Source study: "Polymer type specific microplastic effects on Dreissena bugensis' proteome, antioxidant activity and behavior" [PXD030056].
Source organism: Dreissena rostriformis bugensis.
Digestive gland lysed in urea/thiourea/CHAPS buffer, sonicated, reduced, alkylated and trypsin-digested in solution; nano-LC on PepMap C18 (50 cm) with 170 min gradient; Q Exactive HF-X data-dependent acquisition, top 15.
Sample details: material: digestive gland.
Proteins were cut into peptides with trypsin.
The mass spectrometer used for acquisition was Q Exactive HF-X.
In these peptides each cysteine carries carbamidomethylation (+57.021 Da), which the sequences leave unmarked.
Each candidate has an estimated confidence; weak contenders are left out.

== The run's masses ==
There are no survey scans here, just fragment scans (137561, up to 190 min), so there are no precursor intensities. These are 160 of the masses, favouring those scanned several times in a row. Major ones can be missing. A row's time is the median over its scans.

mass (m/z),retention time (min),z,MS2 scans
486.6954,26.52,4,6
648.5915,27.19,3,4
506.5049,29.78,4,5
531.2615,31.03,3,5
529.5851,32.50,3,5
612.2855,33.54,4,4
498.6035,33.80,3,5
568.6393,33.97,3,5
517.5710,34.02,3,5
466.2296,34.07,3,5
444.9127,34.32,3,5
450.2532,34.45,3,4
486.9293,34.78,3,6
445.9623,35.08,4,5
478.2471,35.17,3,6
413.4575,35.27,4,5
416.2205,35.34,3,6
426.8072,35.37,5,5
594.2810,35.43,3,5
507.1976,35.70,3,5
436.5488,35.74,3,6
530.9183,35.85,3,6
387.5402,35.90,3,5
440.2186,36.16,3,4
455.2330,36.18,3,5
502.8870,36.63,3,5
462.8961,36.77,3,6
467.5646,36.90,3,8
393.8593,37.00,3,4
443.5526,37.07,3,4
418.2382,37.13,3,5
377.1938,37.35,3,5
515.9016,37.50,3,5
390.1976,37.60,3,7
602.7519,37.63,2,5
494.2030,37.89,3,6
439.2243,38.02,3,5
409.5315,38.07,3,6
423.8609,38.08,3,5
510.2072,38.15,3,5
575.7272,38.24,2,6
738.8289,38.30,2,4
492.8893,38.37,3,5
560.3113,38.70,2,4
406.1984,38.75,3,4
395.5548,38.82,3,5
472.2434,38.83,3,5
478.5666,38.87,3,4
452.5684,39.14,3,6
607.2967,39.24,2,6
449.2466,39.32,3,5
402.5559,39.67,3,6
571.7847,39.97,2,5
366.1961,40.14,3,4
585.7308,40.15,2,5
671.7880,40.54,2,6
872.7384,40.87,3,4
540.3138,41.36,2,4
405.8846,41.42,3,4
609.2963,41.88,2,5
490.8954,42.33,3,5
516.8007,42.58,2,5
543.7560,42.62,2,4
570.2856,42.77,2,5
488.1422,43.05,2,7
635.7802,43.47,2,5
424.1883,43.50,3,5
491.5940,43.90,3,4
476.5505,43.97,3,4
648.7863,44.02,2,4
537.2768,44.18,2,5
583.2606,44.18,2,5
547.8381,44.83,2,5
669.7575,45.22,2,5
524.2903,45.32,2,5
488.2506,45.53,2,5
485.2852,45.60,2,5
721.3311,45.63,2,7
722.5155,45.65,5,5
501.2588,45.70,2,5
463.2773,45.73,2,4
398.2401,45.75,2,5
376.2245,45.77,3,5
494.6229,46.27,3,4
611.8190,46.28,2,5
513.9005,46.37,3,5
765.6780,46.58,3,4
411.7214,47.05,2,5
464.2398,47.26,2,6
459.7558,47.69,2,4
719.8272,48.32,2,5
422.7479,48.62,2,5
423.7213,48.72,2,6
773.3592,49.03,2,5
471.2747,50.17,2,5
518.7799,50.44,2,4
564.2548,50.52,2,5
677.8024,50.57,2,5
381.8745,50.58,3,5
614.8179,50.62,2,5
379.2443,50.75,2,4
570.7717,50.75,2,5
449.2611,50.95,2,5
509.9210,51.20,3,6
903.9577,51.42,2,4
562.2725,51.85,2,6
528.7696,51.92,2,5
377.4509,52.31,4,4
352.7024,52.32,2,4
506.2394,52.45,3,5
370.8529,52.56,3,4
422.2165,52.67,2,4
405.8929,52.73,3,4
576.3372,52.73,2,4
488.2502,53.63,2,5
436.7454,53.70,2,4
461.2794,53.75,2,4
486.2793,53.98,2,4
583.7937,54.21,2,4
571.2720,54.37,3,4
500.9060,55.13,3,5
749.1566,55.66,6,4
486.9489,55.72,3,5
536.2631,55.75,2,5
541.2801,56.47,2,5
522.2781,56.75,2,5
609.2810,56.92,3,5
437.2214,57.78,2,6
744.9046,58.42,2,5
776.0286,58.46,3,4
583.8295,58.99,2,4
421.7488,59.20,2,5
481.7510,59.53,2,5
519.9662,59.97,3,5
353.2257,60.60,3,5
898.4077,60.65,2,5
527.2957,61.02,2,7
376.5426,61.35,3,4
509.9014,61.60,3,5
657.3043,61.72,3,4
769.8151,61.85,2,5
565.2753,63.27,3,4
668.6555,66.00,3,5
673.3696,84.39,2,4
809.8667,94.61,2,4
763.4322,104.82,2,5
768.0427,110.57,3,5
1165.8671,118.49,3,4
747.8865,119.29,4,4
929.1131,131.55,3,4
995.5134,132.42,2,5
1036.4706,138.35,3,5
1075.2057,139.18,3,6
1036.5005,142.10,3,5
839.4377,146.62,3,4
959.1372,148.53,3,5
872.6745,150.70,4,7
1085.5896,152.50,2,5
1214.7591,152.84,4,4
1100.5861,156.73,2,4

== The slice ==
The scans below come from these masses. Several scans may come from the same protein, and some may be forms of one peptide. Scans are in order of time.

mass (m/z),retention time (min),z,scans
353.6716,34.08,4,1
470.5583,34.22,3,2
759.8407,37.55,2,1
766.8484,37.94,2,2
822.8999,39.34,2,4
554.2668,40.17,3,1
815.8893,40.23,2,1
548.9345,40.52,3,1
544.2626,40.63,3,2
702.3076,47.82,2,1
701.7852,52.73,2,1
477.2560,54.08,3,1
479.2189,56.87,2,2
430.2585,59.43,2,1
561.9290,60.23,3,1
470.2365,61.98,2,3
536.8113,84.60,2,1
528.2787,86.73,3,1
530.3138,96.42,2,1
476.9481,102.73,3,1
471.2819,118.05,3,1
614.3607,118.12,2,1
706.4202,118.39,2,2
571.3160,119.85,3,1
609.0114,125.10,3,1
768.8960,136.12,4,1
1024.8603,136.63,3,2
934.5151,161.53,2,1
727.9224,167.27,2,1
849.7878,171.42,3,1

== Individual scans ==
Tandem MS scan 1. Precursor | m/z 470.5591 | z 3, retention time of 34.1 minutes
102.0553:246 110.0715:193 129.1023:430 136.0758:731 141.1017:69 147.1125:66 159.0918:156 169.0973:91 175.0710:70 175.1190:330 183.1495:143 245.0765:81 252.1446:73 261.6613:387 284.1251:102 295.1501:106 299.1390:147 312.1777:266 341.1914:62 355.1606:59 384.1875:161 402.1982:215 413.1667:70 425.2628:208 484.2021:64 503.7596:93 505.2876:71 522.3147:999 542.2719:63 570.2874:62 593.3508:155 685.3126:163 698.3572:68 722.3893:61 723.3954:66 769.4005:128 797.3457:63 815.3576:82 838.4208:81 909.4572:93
Peptide call: YYAGWADKNHGK
How sure: 90%
From: aldehyde dehydrogenase (NAD(+)) (DPMN_103504, A0A9D4HA63, Dreissena polymorpha)
Ion assignments:
110.0715,imm H
129.1023,y1-H2O
136.0758,imm Y
147.1125,y1
159.0918,imm W
299.1390,a2
341.1914,y3
542.2719,y10^2
698.3572,y6
769.4005,y7
Probable second peptide in the scan: DSKAPADEAPIHR [z=3] - y1 175.1190, y2 312.1777, b4 402.1982, y3 425.2628, y4 522.3147, b6 570.2874, y5 593.3508, b7 685.3126, y6 722.3893

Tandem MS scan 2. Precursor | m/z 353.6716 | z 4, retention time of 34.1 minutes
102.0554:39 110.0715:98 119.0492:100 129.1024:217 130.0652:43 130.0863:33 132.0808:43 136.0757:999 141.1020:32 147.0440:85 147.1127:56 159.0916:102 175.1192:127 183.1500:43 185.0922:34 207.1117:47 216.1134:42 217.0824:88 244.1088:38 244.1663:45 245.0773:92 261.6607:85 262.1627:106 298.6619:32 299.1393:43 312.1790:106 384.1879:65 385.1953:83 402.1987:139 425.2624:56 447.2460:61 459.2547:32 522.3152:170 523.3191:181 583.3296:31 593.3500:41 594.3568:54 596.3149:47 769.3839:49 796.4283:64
Peptide call: YYAGWADKNHGK selected as M+2
How sure: 25%
From: aldehyde dehydrogenase (NAD(+)) (DPMN_103504, A0A9D4HA63, Dreissena polymorpha), if the peptide is right
Ion assignments:
110.0715,imm H
129.1024,y1-H2O
130.0863,y1-NH3
136.0757,imm Y
147.1127,y1
159.0916,imm W
299.1393,a2
385.1953,y7^2
583.3296,y5
769.3839,y7

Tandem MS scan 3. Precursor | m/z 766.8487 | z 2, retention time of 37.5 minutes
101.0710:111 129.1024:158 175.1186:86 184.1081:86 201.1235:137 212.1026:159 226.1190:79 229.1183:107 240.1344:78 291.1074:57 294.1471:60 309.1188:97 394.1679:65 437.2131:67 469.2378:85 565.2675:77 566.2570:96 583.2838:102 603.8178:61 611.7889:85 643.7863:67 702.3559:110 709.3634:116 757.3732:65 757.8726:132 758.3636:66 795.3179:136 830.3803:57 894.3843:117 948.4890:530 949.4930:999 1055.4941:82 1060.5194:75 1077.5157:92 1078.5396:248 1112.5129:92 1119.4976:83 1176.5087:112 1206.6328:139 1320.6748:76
Peptide call: no peptide assigned

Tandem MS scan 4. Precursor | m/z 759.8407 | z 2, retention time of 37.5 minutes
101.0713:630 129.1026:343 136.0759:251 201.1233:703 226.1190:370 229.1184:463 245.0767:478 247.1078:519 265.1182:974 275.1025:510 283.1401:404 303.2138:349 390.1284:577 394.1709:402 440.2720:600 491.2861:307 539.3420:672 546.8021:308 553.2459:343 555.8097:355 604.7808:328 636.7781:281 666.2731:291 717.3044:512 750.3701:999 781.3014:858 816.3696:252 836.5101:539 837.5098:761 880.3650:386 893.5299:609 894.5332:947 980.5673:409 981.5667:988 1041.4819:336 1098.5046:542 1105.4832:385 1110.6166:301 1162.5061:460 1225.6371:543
Peptide call: VEQGPQVDEDQM[Oxidation]K
How sure: 99%
From: aldehyde dehydrogenase (NAD(+)) (DPMN_103504, A0A9D4HA63, Dreissena polymorpha)
Ion assignments:
101.0713,imm Q
129.1026,y1-H2O
201.1233,a2
229.1184,b2
283.1401,int. QGP
553.2459,y9^2
636.7781,y11-H2O^2
666.2731,y5
717.3044,y6-CH4SO
781.3014,y6
816.3696,y7-CH4SO
880.3650,y7
1041.4819,y9-CH4SO
1098.5046,y10-CH4SO
1105.4832,y9
1162.5061,y10

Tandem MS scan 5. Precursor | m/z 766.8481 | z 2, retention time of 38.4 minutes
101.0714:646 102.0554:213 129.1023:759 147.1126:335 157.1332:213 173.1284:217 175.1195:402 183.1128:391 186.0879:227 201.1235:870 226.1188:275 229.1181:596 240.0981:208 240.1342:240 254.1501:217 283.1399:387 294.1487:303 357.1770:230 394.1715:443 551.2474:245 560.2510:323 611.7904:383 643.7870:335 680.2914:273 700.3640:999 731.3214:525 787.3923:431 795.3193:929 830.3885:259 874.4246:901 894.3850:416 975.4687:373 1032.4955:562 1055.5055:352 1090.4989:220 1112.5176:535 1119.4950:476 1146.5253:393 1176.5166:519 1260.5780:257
Peptide call: unknown

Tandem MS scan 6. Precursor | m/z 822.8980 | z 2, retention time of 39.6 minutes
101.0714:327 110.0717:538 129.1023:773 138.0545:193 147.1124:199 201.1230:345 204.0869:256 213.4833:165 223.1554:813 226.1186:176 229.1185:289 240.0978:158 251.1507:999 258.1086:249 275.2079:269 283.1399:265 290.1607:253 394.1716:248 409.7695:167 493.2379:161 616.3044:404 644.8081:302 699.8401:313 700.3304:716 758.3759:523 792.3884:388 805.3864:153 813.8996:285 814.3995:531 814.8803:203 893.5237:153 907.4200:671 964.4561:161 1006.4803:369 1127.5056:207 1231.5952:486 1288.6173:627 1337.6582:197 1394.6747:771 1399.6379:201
Peptide call: not identified

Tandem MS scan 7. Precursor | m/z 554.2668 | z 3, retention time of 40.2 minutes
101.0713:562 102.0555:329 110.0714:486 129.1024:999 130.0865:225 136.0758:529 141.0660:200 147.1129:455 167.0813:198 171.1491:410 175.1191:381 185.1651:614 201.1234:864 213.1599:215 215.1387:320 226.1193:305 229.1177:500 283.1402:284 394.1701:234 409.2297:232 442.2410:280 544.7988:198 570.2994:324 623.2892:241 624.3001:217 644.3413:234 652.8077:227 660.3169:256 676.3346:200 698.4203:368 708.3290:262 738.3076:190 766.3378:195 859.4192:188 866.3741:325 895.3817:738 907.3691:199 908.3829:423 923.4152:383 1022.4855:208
Peptide call: no peptide assigned

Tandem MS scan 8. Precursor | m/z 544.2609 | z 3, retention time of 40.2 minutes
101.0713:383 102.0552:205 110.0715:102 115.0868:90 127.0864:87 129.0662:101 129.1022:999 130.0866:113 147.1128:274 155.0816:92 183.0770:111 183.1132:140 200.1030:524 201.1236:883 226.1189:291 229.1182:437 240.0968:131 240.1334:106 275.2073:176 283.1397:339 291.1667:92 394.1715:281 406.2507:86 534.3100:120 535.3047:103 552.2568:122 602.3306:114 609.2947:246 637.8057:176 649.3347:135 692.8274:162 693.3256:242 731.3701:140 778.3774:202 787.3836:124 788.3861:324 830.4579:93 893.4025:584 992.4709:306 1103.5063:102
Relative to scan 4, this peptide measures about 112.09 Da heavier. Shared peaks include that scan's b2. Shifted by that mass, divided by the ion's charge: that scan's y5 to 778.3774 (y6 here), y6 to 893.4025 (y7 here), y7 to 992.4709 (y8 here), y9^2 to 609.2947 (y10^2 here).
Peptide call: VEQGPQVDEDQMKK
How sure: 99%
From: aldehyde dehydrogenase (NAD(+)) (DPMN_103504, A0A9D4HA63, Dreissena polymorpha)
Ion assignments:
101.0713,imm Q
102.0552,imm E
127.0864,int. GP-CO
129.1022,y1-H2O
130.0866,y1-NH3
147.1128,y1
155.0816,int. GP
201.1236,a2
226.1189,int. PQ
229.1182,b2
275.2073,y2
283.1397,int. QGP
406.2507,y3
534.3100,y4
552.2568,y9-NH3^2
609.2947,y10^2
637.8057,y11^2
649.3347,y5
692.8274,y12-H2O^2
693.3256,y12-NH3^2
778.3774,y6
893.4025,y7
992.4709,y8
1103.5063,y9-NH3

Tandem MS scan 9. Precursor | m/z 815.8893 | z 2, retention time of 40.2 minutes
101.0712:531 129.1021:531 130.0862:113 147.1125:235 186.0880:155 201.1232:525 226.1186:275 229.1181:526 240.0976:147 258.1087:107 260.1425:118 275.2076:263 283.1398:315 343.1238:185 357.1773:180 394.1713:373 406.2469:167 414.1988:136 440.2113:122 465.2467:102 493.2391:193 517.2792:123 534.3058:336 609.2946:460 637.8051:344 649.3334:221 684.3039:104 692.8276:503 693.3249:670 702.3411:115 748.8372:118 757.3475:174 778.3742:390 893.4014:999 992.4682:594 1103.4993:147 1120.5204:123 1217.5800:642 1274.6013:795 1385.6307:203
Same neutral mass as scan 8, at another charge and at about the same time. Recurring here: scan 8's y3, y4, y5, y6, y7, y8, y10^2 and y11^2.
Peptide call: VEQGPQVDEDQMKK
How sure: 99%
From: aldehyde dehydrogenase (NAD(+)) (DPMN_103504, A0A9D4HA63, Dreissena polymorpha)
Ion assignments:
101.0712,imm Q
129.1021,y1-H2O
130.0862,y1-NH3
147.1125,y1
186.0880,int. QG
201.1232,a2
226.1186,int. PQ
229.1181,b2
240.0976,int. EQ-H2O
258.1087,int. EQ
260.1425,int. MK
275.2076,y2
283.1398,int. QGP
357.1773,b3
406.2469,y3
414.1988,b4
440.2113,int. PQVD
493.2391,b5-H2O
517.2792,y4-NH3
534.3058,y4
609.2946,y10^2
637.8051,y11^2
649.3334,y5
692.8276,y12-H2O^2
693.3249,y12-NH3^2
757.3475,y13-H2O^2
778.3742,y6
893.4014,y7
992.4682,y8
1103.4993,y9-NH3
1120.5204,y9
1217.5800,y10
1274.6013,y11
1385.6307,y12-NH3

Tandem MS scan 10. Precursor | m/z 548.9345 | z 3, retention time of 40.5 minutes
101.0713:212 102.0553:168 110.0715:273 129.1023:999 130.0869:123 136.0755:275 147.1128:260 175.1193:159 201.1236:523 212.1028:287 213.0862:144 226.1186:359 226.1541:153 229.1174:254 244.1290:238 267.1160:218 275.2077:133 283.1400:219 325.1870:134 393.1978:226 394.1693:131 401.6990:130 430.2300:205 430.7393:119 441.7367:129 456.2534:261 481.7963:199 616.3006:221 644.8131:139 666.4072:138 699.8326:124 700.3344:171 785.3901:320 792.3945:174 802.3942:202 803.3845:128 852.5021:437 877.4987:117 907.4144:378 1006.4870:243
Peptide call: none found

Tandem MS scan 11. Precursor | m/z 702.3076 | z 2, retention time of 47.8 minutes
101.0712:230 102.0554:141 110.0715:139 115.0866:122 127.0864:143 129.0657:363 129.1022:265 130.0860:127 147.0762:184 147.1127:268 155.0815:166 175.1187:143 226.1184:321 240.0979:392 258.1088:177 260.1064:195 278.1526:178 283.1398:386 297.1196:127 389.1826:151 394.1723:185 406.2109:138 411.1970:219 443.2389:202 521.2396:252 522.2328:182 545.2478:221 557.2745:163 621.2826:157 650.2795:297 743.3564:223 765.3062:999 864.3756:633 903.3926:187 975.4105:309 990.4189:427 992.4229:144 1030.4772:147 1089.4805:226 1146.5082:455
Peptide call: EQGPQVDEDQMK
How sure: 99%
From: aldehyde dehydrogenase (NAD(+)) (DPMN_103504, A0A9D4HA63, Dreissena polymorpha)
Ion assignments:
101.0712,imm Q
102.0554,a1
127.0864,int. GP-CO
129.1022,y1-H2O
130.0860,y1-NH3
147.1127,y1
155.0815,int. GP
226.1184,int. PQ
240.0979,b2-H2O
258.1088,b2
260.1064,int. QM
278.1526,y2
283.1398,int. QGP
297.1196,b3-H2O
389.1826,y3-NH3
394.1723,b4-H2O
406.2109,y3
411.1970,int. QGPQ
521.2396,y4
522.2328,b5-H2O
545.2478,y9^2
650.2795,y5
765.3062,y6
864.3756,y7
975.4105,y8-NH3
1089.4805,y9
1146.5082,y10

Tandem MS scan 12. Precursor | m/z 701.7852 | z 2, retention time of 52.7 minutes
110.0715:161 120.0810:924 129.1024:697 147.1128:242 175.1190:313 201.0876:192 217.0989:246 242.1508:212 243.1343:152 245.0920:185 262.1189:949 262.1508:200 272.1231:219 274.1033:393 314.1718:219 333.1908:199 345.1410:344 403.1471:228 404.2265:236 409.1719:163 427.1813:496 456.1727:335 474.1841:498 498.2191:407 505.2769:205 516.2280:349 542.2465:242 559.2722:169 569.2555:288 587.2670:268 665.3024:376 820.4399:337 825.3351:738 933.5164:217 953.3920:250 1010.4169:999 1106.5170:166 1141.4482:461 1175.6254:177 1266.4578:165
Peptide call: FNMGQCCTAASR
How sure: 99%
From: aldehyde dehydrogenase (NAD(+)) (DPMN_103504, A0A9D4HA63, Dreissena polymorpha)
Ion assignments:
120.0810,imm F
175.1190,y1
245.0920,b2-NH3
262.1189,b2
262.1508,y2
333.1908,y3
404.2265,y4
505.2769,y5
665.3024,y6
825.3351,y7
953.3920,y8
1010.4169,y9
1141.4482,y10

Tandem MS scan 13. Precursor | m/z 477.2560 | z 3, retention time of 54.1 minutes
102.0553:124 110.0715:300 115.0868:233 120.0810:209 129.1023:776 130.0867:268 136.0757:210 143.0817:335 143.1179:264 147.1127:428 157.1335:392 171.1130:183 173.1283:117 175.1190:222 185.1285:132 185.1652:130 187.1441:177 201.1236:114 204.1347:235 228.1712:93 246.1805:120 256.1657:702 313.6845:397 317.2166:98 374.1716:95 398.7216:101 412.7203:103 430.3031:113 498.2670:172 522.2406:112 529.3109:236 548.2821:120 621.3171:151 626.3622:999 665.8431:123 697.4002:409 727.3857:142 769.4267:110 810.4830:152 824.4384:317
Peptide call: VAEGDKADVDLAVK
How sure: 90%
From: aldehyde dehydrogenase (NAD(+)) (DPMN_103504, A0A9D4HA63, Dreissena polymorpha)
Ion assignments:
102.0553,imm E
129.1023,y1-H2O
130.0867,y1-NH3
143.1179,a2
147.1127,y1
171.1130,b2
228.1712,y2-H2O
246.1805,y2
317.2166,y3
430.3031,y4
621.3171,y12-H2O^2
665.8431,y13^2

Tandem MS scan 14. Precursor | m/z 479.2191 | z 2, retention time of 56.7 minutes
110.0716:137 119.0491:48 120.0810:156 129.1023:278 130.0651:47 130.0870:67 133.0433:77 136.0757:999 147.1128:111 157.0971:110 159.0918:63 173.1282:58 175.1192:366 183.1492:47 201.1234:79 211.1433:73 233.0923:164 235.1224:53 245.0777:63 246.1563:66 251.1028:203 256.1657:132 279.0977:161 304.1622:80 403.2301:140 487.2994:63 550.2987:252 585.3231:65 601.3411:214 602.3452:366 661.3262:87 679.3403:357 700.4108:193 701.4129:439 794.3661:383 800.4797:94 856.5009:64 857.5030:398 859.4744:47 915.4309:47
Peptide call: YDEFVER
How sure: 99%
From: aldehyde dehydrogenase (NAD(+)) (DPMN_103504, A0A9D4HA63, Dreissena polymorpha)
Ion assignments:
120.0810,imm F
136.0757,imm Y
175.1192,y1
245.0777,int. DE
251.1028,a2
279.0977,b2
304.1622,y2
403.2301,y3
550.2987,y4
661.3262,y5-H2O
679.3403,y5
794.3661,y6

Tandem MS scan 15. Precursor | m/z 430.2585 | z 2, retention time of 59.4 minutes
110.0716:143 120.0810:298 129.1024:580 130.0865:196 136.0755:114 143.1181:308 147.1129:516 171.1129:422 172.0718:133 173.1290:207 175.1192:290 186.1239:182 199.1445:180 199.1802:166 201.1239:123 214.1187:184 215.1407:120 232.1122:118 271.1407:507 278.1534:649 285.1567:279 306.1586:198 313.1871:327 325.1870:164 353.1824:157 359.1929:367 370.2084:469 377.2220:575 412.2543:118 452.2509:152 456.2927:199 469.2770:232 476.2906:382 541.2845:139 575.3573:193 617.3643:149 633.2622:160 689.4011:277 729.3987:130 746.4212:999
Peptide call: LGNVVVMK
How sure: 99%
From: aldehyde dehydrogenase (NAD(+)) (DPMN_103504, A0A9D4HA63, Dreissena polymorpha)
Ion assignments:
129.1024,y1-H2O
130.0865,y1-NH3
143.1181,a2
147.1129,y1
171.1129,b2
172.0718,int. GN
186.1239,int. NV-CO
199.1445,int. VV
214.1187,int. NV
271.1407,int. GNV
278.1534,y2
285.1567,b3
313.1871,int. NVV
370.2084,int. GNVV
377.2220,y3
412.2543,int. NVVV
476.2906,y4
575.3573,y5
689.4011,y6
729.3987,y7-NH3
746.4212,y7

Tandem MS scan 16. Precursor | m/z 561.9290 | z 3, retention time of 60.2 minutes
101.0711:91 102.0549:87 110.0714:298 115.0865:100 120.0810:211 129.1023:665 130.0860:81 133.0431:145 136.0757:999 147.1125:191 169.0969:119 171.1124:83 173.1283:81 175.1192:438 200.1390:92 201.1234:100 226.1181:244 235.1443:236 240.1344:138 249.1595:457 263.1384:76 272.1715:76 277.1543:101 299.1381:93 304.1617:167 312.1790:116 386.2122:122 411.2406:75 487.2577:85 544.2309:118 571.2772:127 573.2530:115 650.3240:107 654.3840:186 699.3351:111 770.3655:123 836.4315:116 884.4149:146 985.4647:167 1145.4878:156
Peptide call: LYYVCTNAQCVHR
How sure: 99%
From: DNA-directed RNA polymerase subunit (DPMN_088342, A0A9D4KUW1, Dreissena polymorpha)
Ion assignments:
101.0711,imm Q
110.0714,imm H
133.0431,imm C(cam)
136.0757,imm Y
175.1192,y1
235.1443,int. YV-CO
249.1595,a2
263.1384,int. YV
277.1543,b2
312.1790,y2
411.2406,y3
571.2772,y4
573.2530,y9^2
699.3351,y5
770.3655,y6
884.4149,y7
985.4647,y8
1145.4878,y9

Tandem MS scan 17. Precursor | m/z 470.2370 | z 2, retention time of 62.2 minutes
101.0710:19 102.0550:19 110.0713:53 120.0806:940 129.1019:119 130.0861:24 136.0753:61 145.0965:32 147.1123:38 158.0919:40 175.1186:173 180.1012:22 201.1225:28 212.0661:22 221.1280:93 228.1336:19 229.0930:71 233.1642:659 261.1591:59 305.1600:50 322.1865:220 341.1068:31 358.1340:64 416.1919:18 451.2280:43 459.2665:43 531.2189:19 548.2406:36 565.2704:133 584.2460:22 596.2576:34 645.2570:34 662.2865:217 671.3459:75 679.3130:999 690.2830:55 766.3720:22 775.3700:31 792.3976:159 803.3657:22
Peptide call: FINNEFR
How sure: 99%
From: aldehyde dehydrogenase (NAD(+)) (DPMN_103504, A0A9D4HA63, Dreissena polymorpha)
Ion assignments:
102.0550,imm E
120.0806,imm F
158.0919,y1-NH3
175.1186,y1
228.1336,int. IN
229.0930,int. NN
233.1642,a2
261.1591,b2
305.1600,y2-NH3
322.1865,y2
358.1340,int. NNE
451.2280,y3
548.2406,y4-NH3
565.2704,y4
662.2865,y5-NH3
679.3130,y5
775.3700,y6-NH3
792.3976,y6

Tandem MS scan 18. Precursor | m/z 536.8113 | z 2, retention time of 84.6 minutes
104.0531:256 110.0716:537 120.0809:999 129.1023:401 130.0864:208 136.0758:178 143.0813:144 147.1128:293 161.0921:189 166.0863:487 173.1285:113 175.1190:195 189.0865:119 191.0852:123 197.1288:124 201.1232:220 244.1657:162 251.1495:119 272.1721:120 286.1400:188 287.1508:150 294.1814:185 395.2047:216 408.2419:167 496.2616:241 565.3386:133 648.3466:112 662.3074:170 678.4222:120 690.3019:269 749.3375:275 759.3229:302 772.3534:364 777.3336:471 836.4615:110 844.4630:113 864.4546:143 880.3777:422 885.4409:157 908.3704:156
Peptide call: SGLHIASLFK
How sure: 99%
From: aldehyde dehydrogenase (NAD(+)) (DPMN_103504, A0A9D4HA63, Dreissena polymorpha)
Ion assignments:
110.0716,imm H
120.0809,imm F
129.1023,y1-H2O
130.0864,y1-NH3
147.1128,y1
294.1814,y2
395.2047,b4
408.2419,y7^2
565.3386,y5
648.3466,b7-H2O
678.4222,y6

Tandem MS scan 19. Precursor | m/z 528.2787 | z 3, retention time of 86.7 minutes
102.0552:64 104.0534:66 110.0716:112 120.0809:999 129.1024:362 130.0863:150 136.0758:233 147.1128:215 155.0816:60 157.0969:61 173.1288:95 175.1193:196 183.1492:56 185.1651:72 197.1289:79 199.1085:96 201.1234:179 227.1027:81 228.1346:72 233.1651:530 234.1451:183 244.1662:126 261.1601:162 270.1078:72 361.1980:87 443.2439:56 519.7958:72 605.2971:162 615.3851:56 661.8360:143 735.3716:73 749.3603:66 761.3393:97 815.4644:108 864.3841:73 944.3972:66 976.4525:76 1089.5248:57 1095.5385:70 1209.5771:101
Peptide call: LFINNEFRD[Methyl]SVSK
How sure: 45%
Also possible: LFINNE[Methyl]FRDSVSK (25%); LFINNEFR[Methyl]DSVSK (20%)
These differ only in where the modification sits.
From: aldehyde dehydrogenase (NAD(+)) (DPMN_103504, A0A9D4HA63, Dreissena polymorpha)
Ion assignments (top candidate):
102.0552,imm E
120.0809,imm F
129.1024,y1-H2O
130.0863,y1-NH3
147.1128,y1
228.1346,int. IN
233.1651,a2
234.1451,y2
261.1601,b2
605.2971,y10^2
661.8360,y11^2
735.3716,y12^2
1095.5385,y9
1209.5771,y10

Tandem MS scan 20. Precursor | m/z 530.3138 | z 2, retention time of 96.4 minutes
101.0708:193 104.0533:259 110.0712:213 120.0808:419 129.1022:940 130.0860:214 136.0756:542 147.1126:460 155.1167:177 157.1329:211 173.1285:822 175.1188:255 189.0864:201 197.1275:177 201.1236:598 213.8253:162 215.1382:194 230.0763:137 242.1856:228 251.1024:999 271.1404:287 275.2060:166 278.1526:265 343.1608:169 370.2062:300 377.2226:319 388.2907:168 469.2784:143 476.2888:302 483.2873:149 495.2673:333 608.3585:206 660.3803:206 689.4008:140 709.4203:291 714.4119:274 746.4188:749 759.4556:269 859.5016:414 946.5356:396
Compared with scan 15, the neutral mass is about 200.11 Da heavier. Shared peaks include scan 15's y1, y2, y3, y4, y6 and y7.
Peptide call: LSLGNVVVMK
How sure: 99%
From: aldehyde dehydrogenase (NAD(+)) (DPMN_103504, A0A9D4HA63, Dreissena polymorpha)
Ion assignments:
104.0533,imm M
129.1022,y1-H2O
130.0860,y1-NH3
147.1126,y1
173.1285,a2
201.1236,b2
271.1404,int. GNV
278.1526,y2
370.2062,int. GNVV
377.2226,y3
476.2888,y4
689.4008,y6
746.4188,y7
859.5016,y8
946.5356,y9

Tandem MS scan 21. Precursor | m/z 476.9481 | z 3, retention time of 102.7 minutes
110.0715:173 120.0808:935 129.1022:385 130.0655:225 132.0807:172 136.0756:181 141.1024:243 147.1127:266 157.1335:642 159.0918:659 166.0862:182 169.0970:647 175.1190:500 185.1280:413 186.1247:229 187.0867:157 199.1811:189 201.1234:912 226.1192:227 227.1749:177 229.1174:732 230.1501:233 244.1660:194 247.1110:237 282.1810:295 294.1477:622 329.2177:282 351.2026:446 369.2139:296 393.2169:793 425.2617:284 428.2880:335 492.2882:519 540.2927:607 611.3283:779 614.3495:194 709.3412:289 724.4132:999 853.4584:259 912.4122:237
Peptide call: LAPALSLGNVVVM[Oxidation]K selected as M+1
How sure: 90%
From: aldehyde dehydrogenase (NAD(+)) (DPMN_103504, A0A9D4HA63, Dreissena polymorpha)
Ion assignments:
129.1022,y1-H2O
147.1127,y1
157.1335,a2
185.1280,b2
230.1501,y2-CH4SO
282.1810,b3
294.1477,y2
329.2177,y3-CH4SO
369.2139,int. PALS
393.2169,y3
428.2880,y4-CH4SO
492.2882,y4

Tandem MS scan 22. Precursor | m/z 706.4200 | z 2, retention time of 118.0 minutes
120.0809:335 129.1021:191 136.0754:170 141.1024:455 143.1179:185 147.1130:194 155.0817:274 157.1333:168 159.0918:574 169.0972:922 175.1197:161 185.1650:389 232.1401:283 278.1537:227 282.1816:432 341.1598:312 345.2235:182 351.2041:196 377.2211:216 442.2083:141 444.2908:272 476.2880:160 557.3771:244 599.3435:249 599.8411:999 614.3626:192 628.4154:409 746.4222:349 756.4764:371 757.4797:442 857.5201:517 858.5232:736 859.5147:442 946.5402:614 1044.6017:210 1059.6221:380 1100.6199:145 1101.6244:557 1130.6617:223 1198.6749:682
Relative to scan 20, this peptide measures about 352.21 Da heavier. Recurring here: that scan's y1, y2, y3, y4, y7, y8 and y9.
Peptide call: LAPALSLGNVVVMK
How sure: 99%
From: aldehyde dehydrogenase (NAD(+)) (DPMN_103504, A0A9D4HA63, Dreissena polymorpha)
Ion assignments:
129.1021,y1-H2O
147.1130,y1
157.1333,a2
278.1537,y2
282.1816,b3
377.2211,y3
476.2880,y4
614.3626,y12^2
746.4222,y7
859.5147,y8
946.5402,y9
1059.6221,y10
1130.6617,y11

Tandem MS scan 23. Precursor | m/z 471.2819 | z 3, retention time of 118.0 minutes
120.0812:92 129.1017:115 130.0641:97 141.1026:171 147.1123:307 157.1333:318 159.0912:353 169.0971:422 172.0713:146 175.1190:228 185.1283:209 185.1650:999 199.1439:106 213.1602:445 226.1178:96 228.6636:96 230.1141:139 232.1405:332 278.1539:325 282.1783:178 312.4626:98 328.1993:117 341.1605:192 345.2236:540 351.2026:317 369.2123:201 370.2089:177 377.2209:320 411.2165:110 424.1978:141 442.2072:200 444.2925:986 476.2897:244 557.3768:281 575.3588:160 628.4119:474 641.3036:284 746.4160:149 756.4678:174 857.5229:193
The same neutral mass as scan 22, at another charge and at about the same time. Recurring here: scan 22's b3, y1, y2, y3, y4 and y7.
Peptide call: LAPALSLGNVVVMK
How sure: 99%
From: aldehyde dehydrogenase (NAD(+)) (DPMN_103504, A0A9D4HA63, Dreissena polymorpha)
Ion assignments:
129.1017,y1-H2O
147.1123,y1
157.1333,a2
185.1283,b2
278.1539,y2
282.1783,b3
369.2123,int. PALS
370.2089,int. GNVV
377.2209,y3
476.2897,y4
575.3588,y5
746.4160,y7
Probable second peptide in the scan: LVPGWTQAIVIGR [z=3] - y1 175.1190, b2 213.1602, y2 232.1405, y3 345.2236, y4 444.2925, y5 557.3768, y6 628.4119, y7 756.4678, y8 857.5229

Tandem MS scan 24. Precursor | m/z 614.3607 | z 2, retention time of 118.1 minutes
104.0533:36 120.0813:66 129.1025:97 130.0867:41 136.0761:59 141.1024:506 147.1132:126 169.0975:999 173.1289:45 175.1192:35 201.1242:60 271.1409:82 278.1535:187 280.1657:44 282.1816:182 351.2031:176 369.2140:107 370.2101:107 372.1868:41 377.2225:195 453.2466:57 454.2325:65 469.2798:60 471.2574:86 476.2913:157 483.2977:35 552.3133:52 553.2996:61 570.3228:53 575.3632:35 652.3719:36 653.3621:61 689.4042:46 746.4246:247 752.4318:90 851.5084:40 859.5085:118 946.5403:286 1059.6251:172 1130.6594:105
Relative to scan 20, this peptide measures about 168.09 Da heavier. The peaks in common include scan 20's y1, y2, y3, y4, y6, y7, y8 and y9. Shifted by that mass: scan 20's b2 to 369.2140 (b4 here).
Peptide call: PALSLGNVVVMK
How sure: 99%
From: aldehyde dehydrogenase (NAD(+)) (DPMN_103504, A0A9D4HA63, Dreissena polymorpha)
Ion assignments:
104.0533,imm M
129.1025,y1-H2O
130.0867,y1-NH3
141.1024,a2
147.1132,y1
169.0975,b2
173.1289,int. LS-CO
201.1242,int. LS
271.1409,int. GNV
278.1535,y2
282.1816,b3
351.2031,b4-H2O
369.2140,b4
370.2101,int. GNVV
372.1868,int. SLGN
377.2225,y3
476.2913,y4
575.3632,y5
653.3621,b7
689.4042,y6
746.4246,y7
752.4318,b8
851.5084,b9
859.5085,y8
946.5403,y9
1059.6251,y10
1130.6594,y11

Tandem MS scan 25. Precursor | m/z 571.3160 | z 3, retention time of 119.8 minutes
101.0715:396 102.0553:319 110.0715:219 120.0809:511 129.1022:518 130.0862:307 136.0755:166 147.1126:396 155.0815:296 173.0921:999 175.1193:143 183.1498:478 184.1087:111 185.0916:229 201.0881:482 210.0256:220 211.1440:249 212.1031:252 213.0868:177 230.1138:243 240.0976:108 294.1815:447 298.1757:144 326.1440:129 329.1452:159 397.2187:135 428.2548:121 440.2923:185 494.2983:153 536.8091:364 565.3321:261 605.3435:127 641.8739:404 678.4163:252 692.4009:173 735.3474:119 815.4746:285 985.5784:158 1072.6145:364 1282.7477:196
Against scan 18, the neutral mass is about 639.32 Da heavier. Recurring here: scan 18's y1, y2, y5 and y6.
Peptide call: AEQTPLSGLHIASLFK
How sure: 99%
From: aldehyde dehydrogenase (NAD(+)) (DPMN_103504, A0A9D4HA63, Dreissena polymorpha)
Ion assignments:
101.0715,imm Q
102.0553,imm E
110.0715,imm H
120.0809,imm F
129.1022,y1-H2O
130.0862,y1-NH3
147.1126,y1
173.0921,a2
183.1498,int. PL-CO
201.0881,b2
211.1440,int. PL
212.1031,int. QT-H2O
230.1138,int. QT
294.1815,y2
298.1757,int. PLS
329.1452,b3
494.2983,y4
536.8091,y10^2
565.3321,y5
641.8739,y12^2
678.4163,y6
692.4009,y13^2
815.4746,y7
985.5784,y9
1072.6145,y10
1282.7477,y12

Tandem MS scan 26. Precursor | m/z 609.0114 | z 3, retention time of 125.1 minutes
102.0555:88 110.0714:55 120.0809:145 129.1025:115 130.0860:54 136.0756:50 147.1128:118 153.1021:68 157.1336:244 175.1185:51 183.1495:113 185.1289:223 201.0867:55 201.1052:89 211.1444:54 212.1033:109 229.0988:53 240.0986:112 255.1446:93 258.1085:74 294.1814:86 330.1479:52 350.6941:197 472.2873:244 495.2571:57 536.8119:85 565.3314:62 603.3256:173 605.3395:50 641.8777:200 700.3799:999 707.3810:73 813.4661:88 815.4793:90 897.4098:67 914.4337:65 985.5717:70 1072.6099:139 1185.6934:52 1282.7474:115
Relative to scan 25, the neutral mass is about 113.09 Da heavier. Shared peaks include that scan's y2, y5, y7, y9, y10, y10^2, y12 and y12^2.
Peptide call: LAEQTPLSGLHIASLFK
How sure: 99%
From: aldehyde dehydrogenase (NAD(+)) (DPMN_103504, A0A9D4HA63, Dreissena polymorpha)
Ion assignments:
102.0555,imm E
110.0714,imm H
120.0809,imm F
129.1025,y1-H2O
130.0860,y1-NH3
147.1128,y1
157.1336,a2
185.1289,b2
294.1814,y2
536.8119,y10^2
565.3314,y5
603.3256,precursor-NH3^3
605.3395,int. PLSGLH
641.8777,y12^2
815.4793,y7
985.5717,y9
1072.6099,y10
1185.6934,y11
1282.7474,y12
Probable second peptide in the scan: LLNNGLCEVIPMTVPR [z=3] - y1 175.1185, y4 472.2873, y6 700.3799, y7 813.4661, b8 914.4337

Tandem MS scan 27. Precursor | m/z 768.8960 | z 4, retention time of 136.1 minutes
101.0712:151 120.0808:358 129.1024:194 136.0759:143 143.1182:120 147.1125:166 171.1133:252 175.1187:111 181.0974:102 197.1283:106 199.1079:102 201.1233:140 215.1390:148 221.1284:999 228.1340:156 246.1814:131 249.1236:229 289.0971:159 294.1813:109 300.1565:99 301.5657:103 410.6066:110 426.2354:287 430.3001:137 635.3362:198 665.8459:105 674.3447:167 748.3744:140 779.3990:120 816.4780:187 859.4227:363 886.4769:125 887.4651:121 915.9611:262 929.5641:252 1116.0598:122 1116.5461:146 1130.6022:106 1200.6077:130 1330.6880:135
Peptide call: no reliable match

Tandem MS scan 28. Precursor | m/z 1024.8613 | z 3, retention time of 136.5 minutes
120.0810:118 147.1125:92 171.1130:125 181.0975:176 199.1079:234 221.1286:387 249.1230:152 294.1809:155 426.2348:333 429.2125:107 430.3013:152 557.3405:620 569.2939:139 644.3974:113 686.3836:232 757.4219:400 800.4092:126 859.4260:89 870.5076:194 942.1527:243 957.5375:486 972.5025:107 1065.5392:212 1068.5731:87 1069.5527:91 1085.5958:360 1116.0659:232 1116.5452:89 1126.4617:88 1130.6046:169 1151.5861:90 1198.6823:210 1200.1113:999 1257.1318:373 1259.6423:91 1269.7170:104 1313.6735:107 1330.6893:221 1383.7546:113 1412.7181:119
Peptide call: TFPTINPATGE[Methyl]VICQVAEGDKADVDLAVK
How sure: 75%
From: aldehyde dehydrogenase (NAD(+)) (DPMN_103504, A0A9D4HA63, Dreissena polymorpha), if the peptide is right
Ion assignments:
120.0810,imm F
147.1125,y1
171.1130,int. VA
181.0975,int. PT-H2O
199.1079,int. PT
221.1286,a2
249.1230,b2
426.2348,int. PTIN
429.2125,b4-H2O
430.3013,y4
569.2939,int. PATGE[Methyl]V
644.3974,y6
859.4260,y16^2
942.1527,y27^3
1065.5392,y20^2
1116.0659,y21^2
1130.6046,y11
1151.5861,y22^2
1200.1113,y23^2
1257.1318,y24^2
1259.6423,y12
1313.6735,y25^2
1330.6893,y13
1412.7181,y27^2

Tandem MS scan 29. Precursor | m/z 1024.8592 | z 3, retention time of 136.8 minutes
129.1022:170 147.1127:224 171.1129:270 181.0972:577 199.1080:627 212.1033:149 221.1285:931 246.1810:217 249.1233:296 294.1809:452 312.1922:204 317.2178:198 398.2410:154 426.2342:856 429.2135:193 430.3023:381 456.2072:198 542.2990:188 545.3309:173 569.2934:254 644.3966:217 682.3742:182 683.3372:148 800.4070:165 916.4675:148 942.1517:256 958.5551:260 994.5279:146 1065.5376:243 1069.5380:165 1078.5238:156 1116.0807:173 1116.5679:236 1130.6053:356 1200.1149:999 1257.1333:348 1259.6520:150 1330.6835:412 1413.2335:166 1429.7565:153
Compared with scan 13, this peptide measures about 1642.81 Da heavier. The peaks in common include scan 13's y1, y2, y3 and y4.
Peptide call: TFPTINPATGE[Methyl]VICQVAEGDKADVDLAVK
How sure: 80%
From: aldehyde dehydrogenase (NAD(+)) (DPMN_103504, A0A9D4HA63, Dreissena polymorpha), if the peptide is right
Ion assignments:
129.1022,y1-H2O
147.1127,y1
171.1129,int. VA
181.0972,int. PT-H2O
199.1080,int. PT
212.1033,int. NP
221.1285,a2
246.1810,y2
249.1233,b2
294.1809,int. PTI-H2O
312.1922,int. PTI
317.2178,y3
426.2342,int. PTIN
429.2135,b4-H2O
430.3023,y4
542.2990,b5-H2O
545.3309,y5
569.2934,int. PATGE[Methyl]V
644.3966,y6
942.1517,y27^3
958.5551,y9
1065.5376,y20^2
1130.6053,y11
1200.1149,y23^2
1257.1333,y24^2
1259.6520,y12
1330.6835,y13
1429.7565,y14

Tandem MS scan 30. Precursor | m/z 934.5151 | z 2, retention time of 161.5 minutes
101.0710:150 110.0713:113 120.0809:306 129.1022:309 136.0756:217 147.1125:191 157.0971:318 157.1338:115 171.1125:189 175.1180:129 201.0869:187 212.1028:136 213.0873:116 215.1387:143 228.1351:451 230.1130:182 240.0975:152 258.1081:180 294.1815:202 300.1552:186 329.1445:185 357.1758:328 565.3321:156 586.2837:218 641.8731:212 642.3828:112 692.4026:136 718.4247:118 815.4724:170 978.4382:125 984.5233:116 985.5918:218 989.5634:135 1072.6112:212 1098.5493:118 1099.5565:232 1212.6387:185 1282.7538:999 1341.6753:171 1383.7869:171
Relative to scan 26, the neutral mass is about 43.00 Da heavier. Shared peaks include that scan's y1, y2, y5, y7, y9, y10, y12 and y12^2. Shifted by that mass: that scan's b2 to 228.1351.
Peptide call: [Carbamyl]-LAEQTPLSGLHIASLFK
How sure: 85%
From: aldehyde dehydrogenase (NAD(+)) (DPMN_103504, A0A9D4HA63, Dreissena polymorpha)
Ion assignments:
101.0710,imm Q
110.0713,imm H
120.0809,imm F
129.1022,a1
147.1125,y1
157.0971,b1
171.1125,int. GL
201.0869,int. AE
212.1028,int. QT-H2O
228.1351,b2
230.1130,int. QT
240.0975,int. EQ-H2O
258.1081,int. EQ
294.1815,y2
329.1445,int. AEQ
357.1758,b3
565.3321,y5
586.2837,b5
641.8731,y12^2
692.4026,y13^2
815.4724,y7
985.5918,y9
1072.6112,y10
1282.7538,y12
1383.7869,y13

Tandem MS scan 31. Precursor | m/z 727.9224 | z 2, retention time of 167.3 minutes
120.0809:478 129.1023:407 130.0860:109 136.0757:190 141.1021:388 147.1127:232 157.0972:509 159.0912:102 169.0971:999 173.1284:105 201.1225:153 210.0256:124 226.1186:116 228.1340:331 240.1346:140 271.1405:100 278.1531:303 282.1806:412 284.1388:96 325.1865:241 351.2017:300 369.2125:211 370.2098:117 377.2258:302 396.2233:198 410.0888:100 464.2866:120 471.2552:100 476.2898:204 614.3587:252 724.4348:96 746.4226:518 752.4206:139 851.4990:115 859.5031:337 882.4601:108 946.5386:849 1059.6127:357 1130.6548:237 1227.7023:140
Relative to scan 22, the neutral mass is about 43.00 Da heavier. The peaks in common include that scan's y3, y4, y7, y8, y9, y10, y11 and y12^2. Shifted by that mass: that scan's b3 to 325.1865.
Peptide call: [Carbamyl]-LAPALSLGNVVVMK
How sure: 90%
From: aldehyde dehydrogenase (NAD(+)) (DPMN_103504, A0A9D4HA63, Dreissena polymorpha)
Ion assignments:
129.1023,a1
130.0860,y1-NH3
141.1021,int. AP-CO
147.1127,y1
157.0972,b1
169.0971,int. AP
173.1284,int. LS-CO
201.1225,int. LS
228.1340,b2
240.1346,int. APA
271.1405,int. GNV
278.1531,y2
282.1806,int. PAL
325.1865,b3
369.2125,int. PALS
370.2098,int. GNVV
377.2258,y3
396.2233,b4
476.2898,y4
614.3587,y12^2
746.4226,y7
859.5031,y8
946.5386,y9
1059.6127,y10
1130.6548,y11
1227.7023,y12

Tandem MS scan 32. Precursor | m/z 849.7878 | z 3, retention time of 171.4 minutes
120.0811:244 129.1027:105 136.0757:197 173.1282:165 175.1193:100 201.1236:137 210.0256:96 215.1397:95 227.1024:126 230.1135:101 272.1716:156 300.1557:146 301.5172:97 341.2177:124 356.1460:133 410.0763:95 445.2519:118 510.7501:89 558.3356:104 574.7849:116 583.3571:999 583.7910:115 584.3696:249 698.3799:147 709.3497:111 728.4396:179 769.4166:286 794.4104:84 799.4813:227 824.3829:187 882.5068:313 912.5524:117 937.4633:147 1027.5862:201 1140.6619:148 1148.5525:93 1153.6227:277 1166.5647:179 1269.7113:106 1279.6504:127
Peptide call: ITHEVDELTQIIGDVIADPTLPR selected as M+2
How sure: 99%
From: DNA-directed RNA polymerase subunit (DPMN_088342, A0A9D4KUW1, Dreissena polymorpha)
Ion assignments:
175.1193,y1
215.1397,b2
230.1135,int. TQ
272.1716,y2
300.1557,int. IAD
510.7501,b9-H2O^2
574.7849,b10-H2O^2
583.3571,y5
583.7910,b10^2
698.3799,y6
769.4166,y7
824.3829,b7
882.5068,y8
937.4633,b8
1148.5525,b10-H2O
1153.6227,y11
1166.5647,b10
1279.6504,b11

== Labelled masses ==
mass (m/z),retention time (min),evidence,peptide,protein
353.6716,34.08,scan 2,YYAGWADKNHGK selected as M+2 (only a guess),"aldehyde dehydrogenase (NAD(+)) (A0A9D4HA63), if the peptide is right"
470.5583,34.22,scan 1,YYAGWADKNHGK,aldehyde dehydrogenase (NAD(+)) (A0A9D4HA63)
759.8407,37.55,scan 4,VEQGPQVDEDQM[Oxidation]K,aldehyde dehydrogenase (NAD(+)) (A0A9D4HA63)
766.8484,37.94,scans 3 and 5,unassigned,-
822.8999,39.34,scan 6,unassigned,-
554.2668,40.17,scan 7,unassigned,-
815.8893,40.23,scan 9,VEQGPQVDEDQMKK,aldehyde dehydrogenase (NAD(+)) (A0A9D4HA63)
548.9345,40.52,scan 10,unassigned,-
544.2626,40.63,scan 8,VEQGPQVDEDQMKK,aldehyde dehydrogenase (NAD(+)) (A0A9D4HA63)
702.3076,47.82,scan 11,EQGPQVDEDQMK,aldehyde dehydrogenase (NAD(+)) (A0A9D4HA63)
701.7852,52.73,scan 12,FNMGQCCTAASR,aldehyde dehydrogenase (NAD(+)) (A0A9D4HA63)
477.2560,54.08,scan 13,VAEGDKADVDLAVK,aldehyde dehydrogenase (NAD(+)) (A0A9D4HA63)
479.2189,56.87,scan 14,YDEFVER,aldehyde dehydrogenase (NAD(+)) (A0A9D4HA63)
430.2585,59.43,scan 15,LGNVVVMK,aldehyde dehydrogenase (NAD(+)) (A0A9D4HA63)
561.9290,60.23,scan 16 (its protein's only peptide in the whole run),LYYVCTNAQCVHR,DNA-directed RNA polymerase subunit (A0A9D4KUW1) (rests on one peptide)
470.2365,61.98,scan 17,FINNEFR,aldehyde dehydrogenase (NAD(+)) (A0A9D4HA63)
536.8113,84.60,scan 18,SGLHIASLFK,aldehyde dehydrogenase (NAD(+)) (A0A9D4HA63)
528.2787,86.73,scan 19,LFINNEFRD[Methyl]SVSK (site uncertain),aldehyde dehydrogenase (NAD(+)) (A0A9D4HA63)
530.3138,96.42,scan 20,LSLGNVVVMK,aldehyde dehydrogenase (NAD(+)) (A0A9D4HA63)
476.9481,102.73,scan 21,LAPALSLGNVVVM[Oxidation]K selected as M+1,aldehyde dehydrogenase (NAD(+)) (A0A9D4HA63)
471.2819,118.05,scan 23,LAPALSLGNVVVMK,aldehyde dehydrogenase (NAD(+)) (A0A9D4HA63)
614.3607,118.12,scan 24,PALSLGNVVVMK,aldehyde dehydrogenase (NAD(+)) (A0A9D4HA63)
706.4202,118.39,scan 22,LAPALSLGNVVVMK,aldehyde dehydrogenase (NAD(+)) (A0A9D4HA63)
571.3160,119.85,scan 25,AEQTPLSGLHIASLFK,aldehyde dehydrogenase (NAD(+)) (A0A9D4HA63)
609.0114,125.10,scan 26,LAEQTPLSGLHIASLFK,aldehyde dehydrogenase (NAD(+)) (A0A9D4HA63)
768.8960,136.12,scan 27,unassigned,-
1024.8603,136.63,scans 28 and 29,TFPTINPATGE[Methyl]VICQVAEGDKADVDLAVK (uncertain),"aldehyde dehydrogenase (NAD(+)) (A0A9D4HA63), if the peptide is right"
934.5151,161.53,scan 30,[Carbamyl]-LAEQTPLSGLHIASLFK,aldehyde dehydrogenase (NAD(+)) (A0A9D4HA63)
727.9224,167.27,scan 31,[Carbamyl]-LAPALSLGNVVVMK,aldehyde dehydrogenase (NAD(+)) (A0A9D4HA63)
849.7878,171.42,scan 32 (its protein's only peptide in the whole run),ITHEVDELTQIIGDVIADPTLPR selected as M+2,DNA-directed RNA polymerase subunit (A0A9D4KUW1) (rests on one peptide)

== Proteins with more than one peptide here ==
- Scans 1, 4, 8, 9, 11, 12, 13, 14, 15, 17, 18, 19, 20, 21, 22, 23, 24, 25, 26, 30 and 31: 16 peptides of aldehyde dehydrogenase (NAD(+)) (DPMN_103504, A0A9D4HA63, Dreissena polymorpha). These scans cover residues 42-54, 71-84, 151-162, 199-229, 316-327, 335-341 and 359-372 of its 520 residues. Scans 2, 28 and 29 may belong here too.
- Scans 16 and 32: 2 peptides of DNA-directed RNA polymerase subunit (DPMN_088342, A0A9D4KUW1, Dreissena polymorpha). These scans cover residues 60-82 and 112-124 of its 127 residues.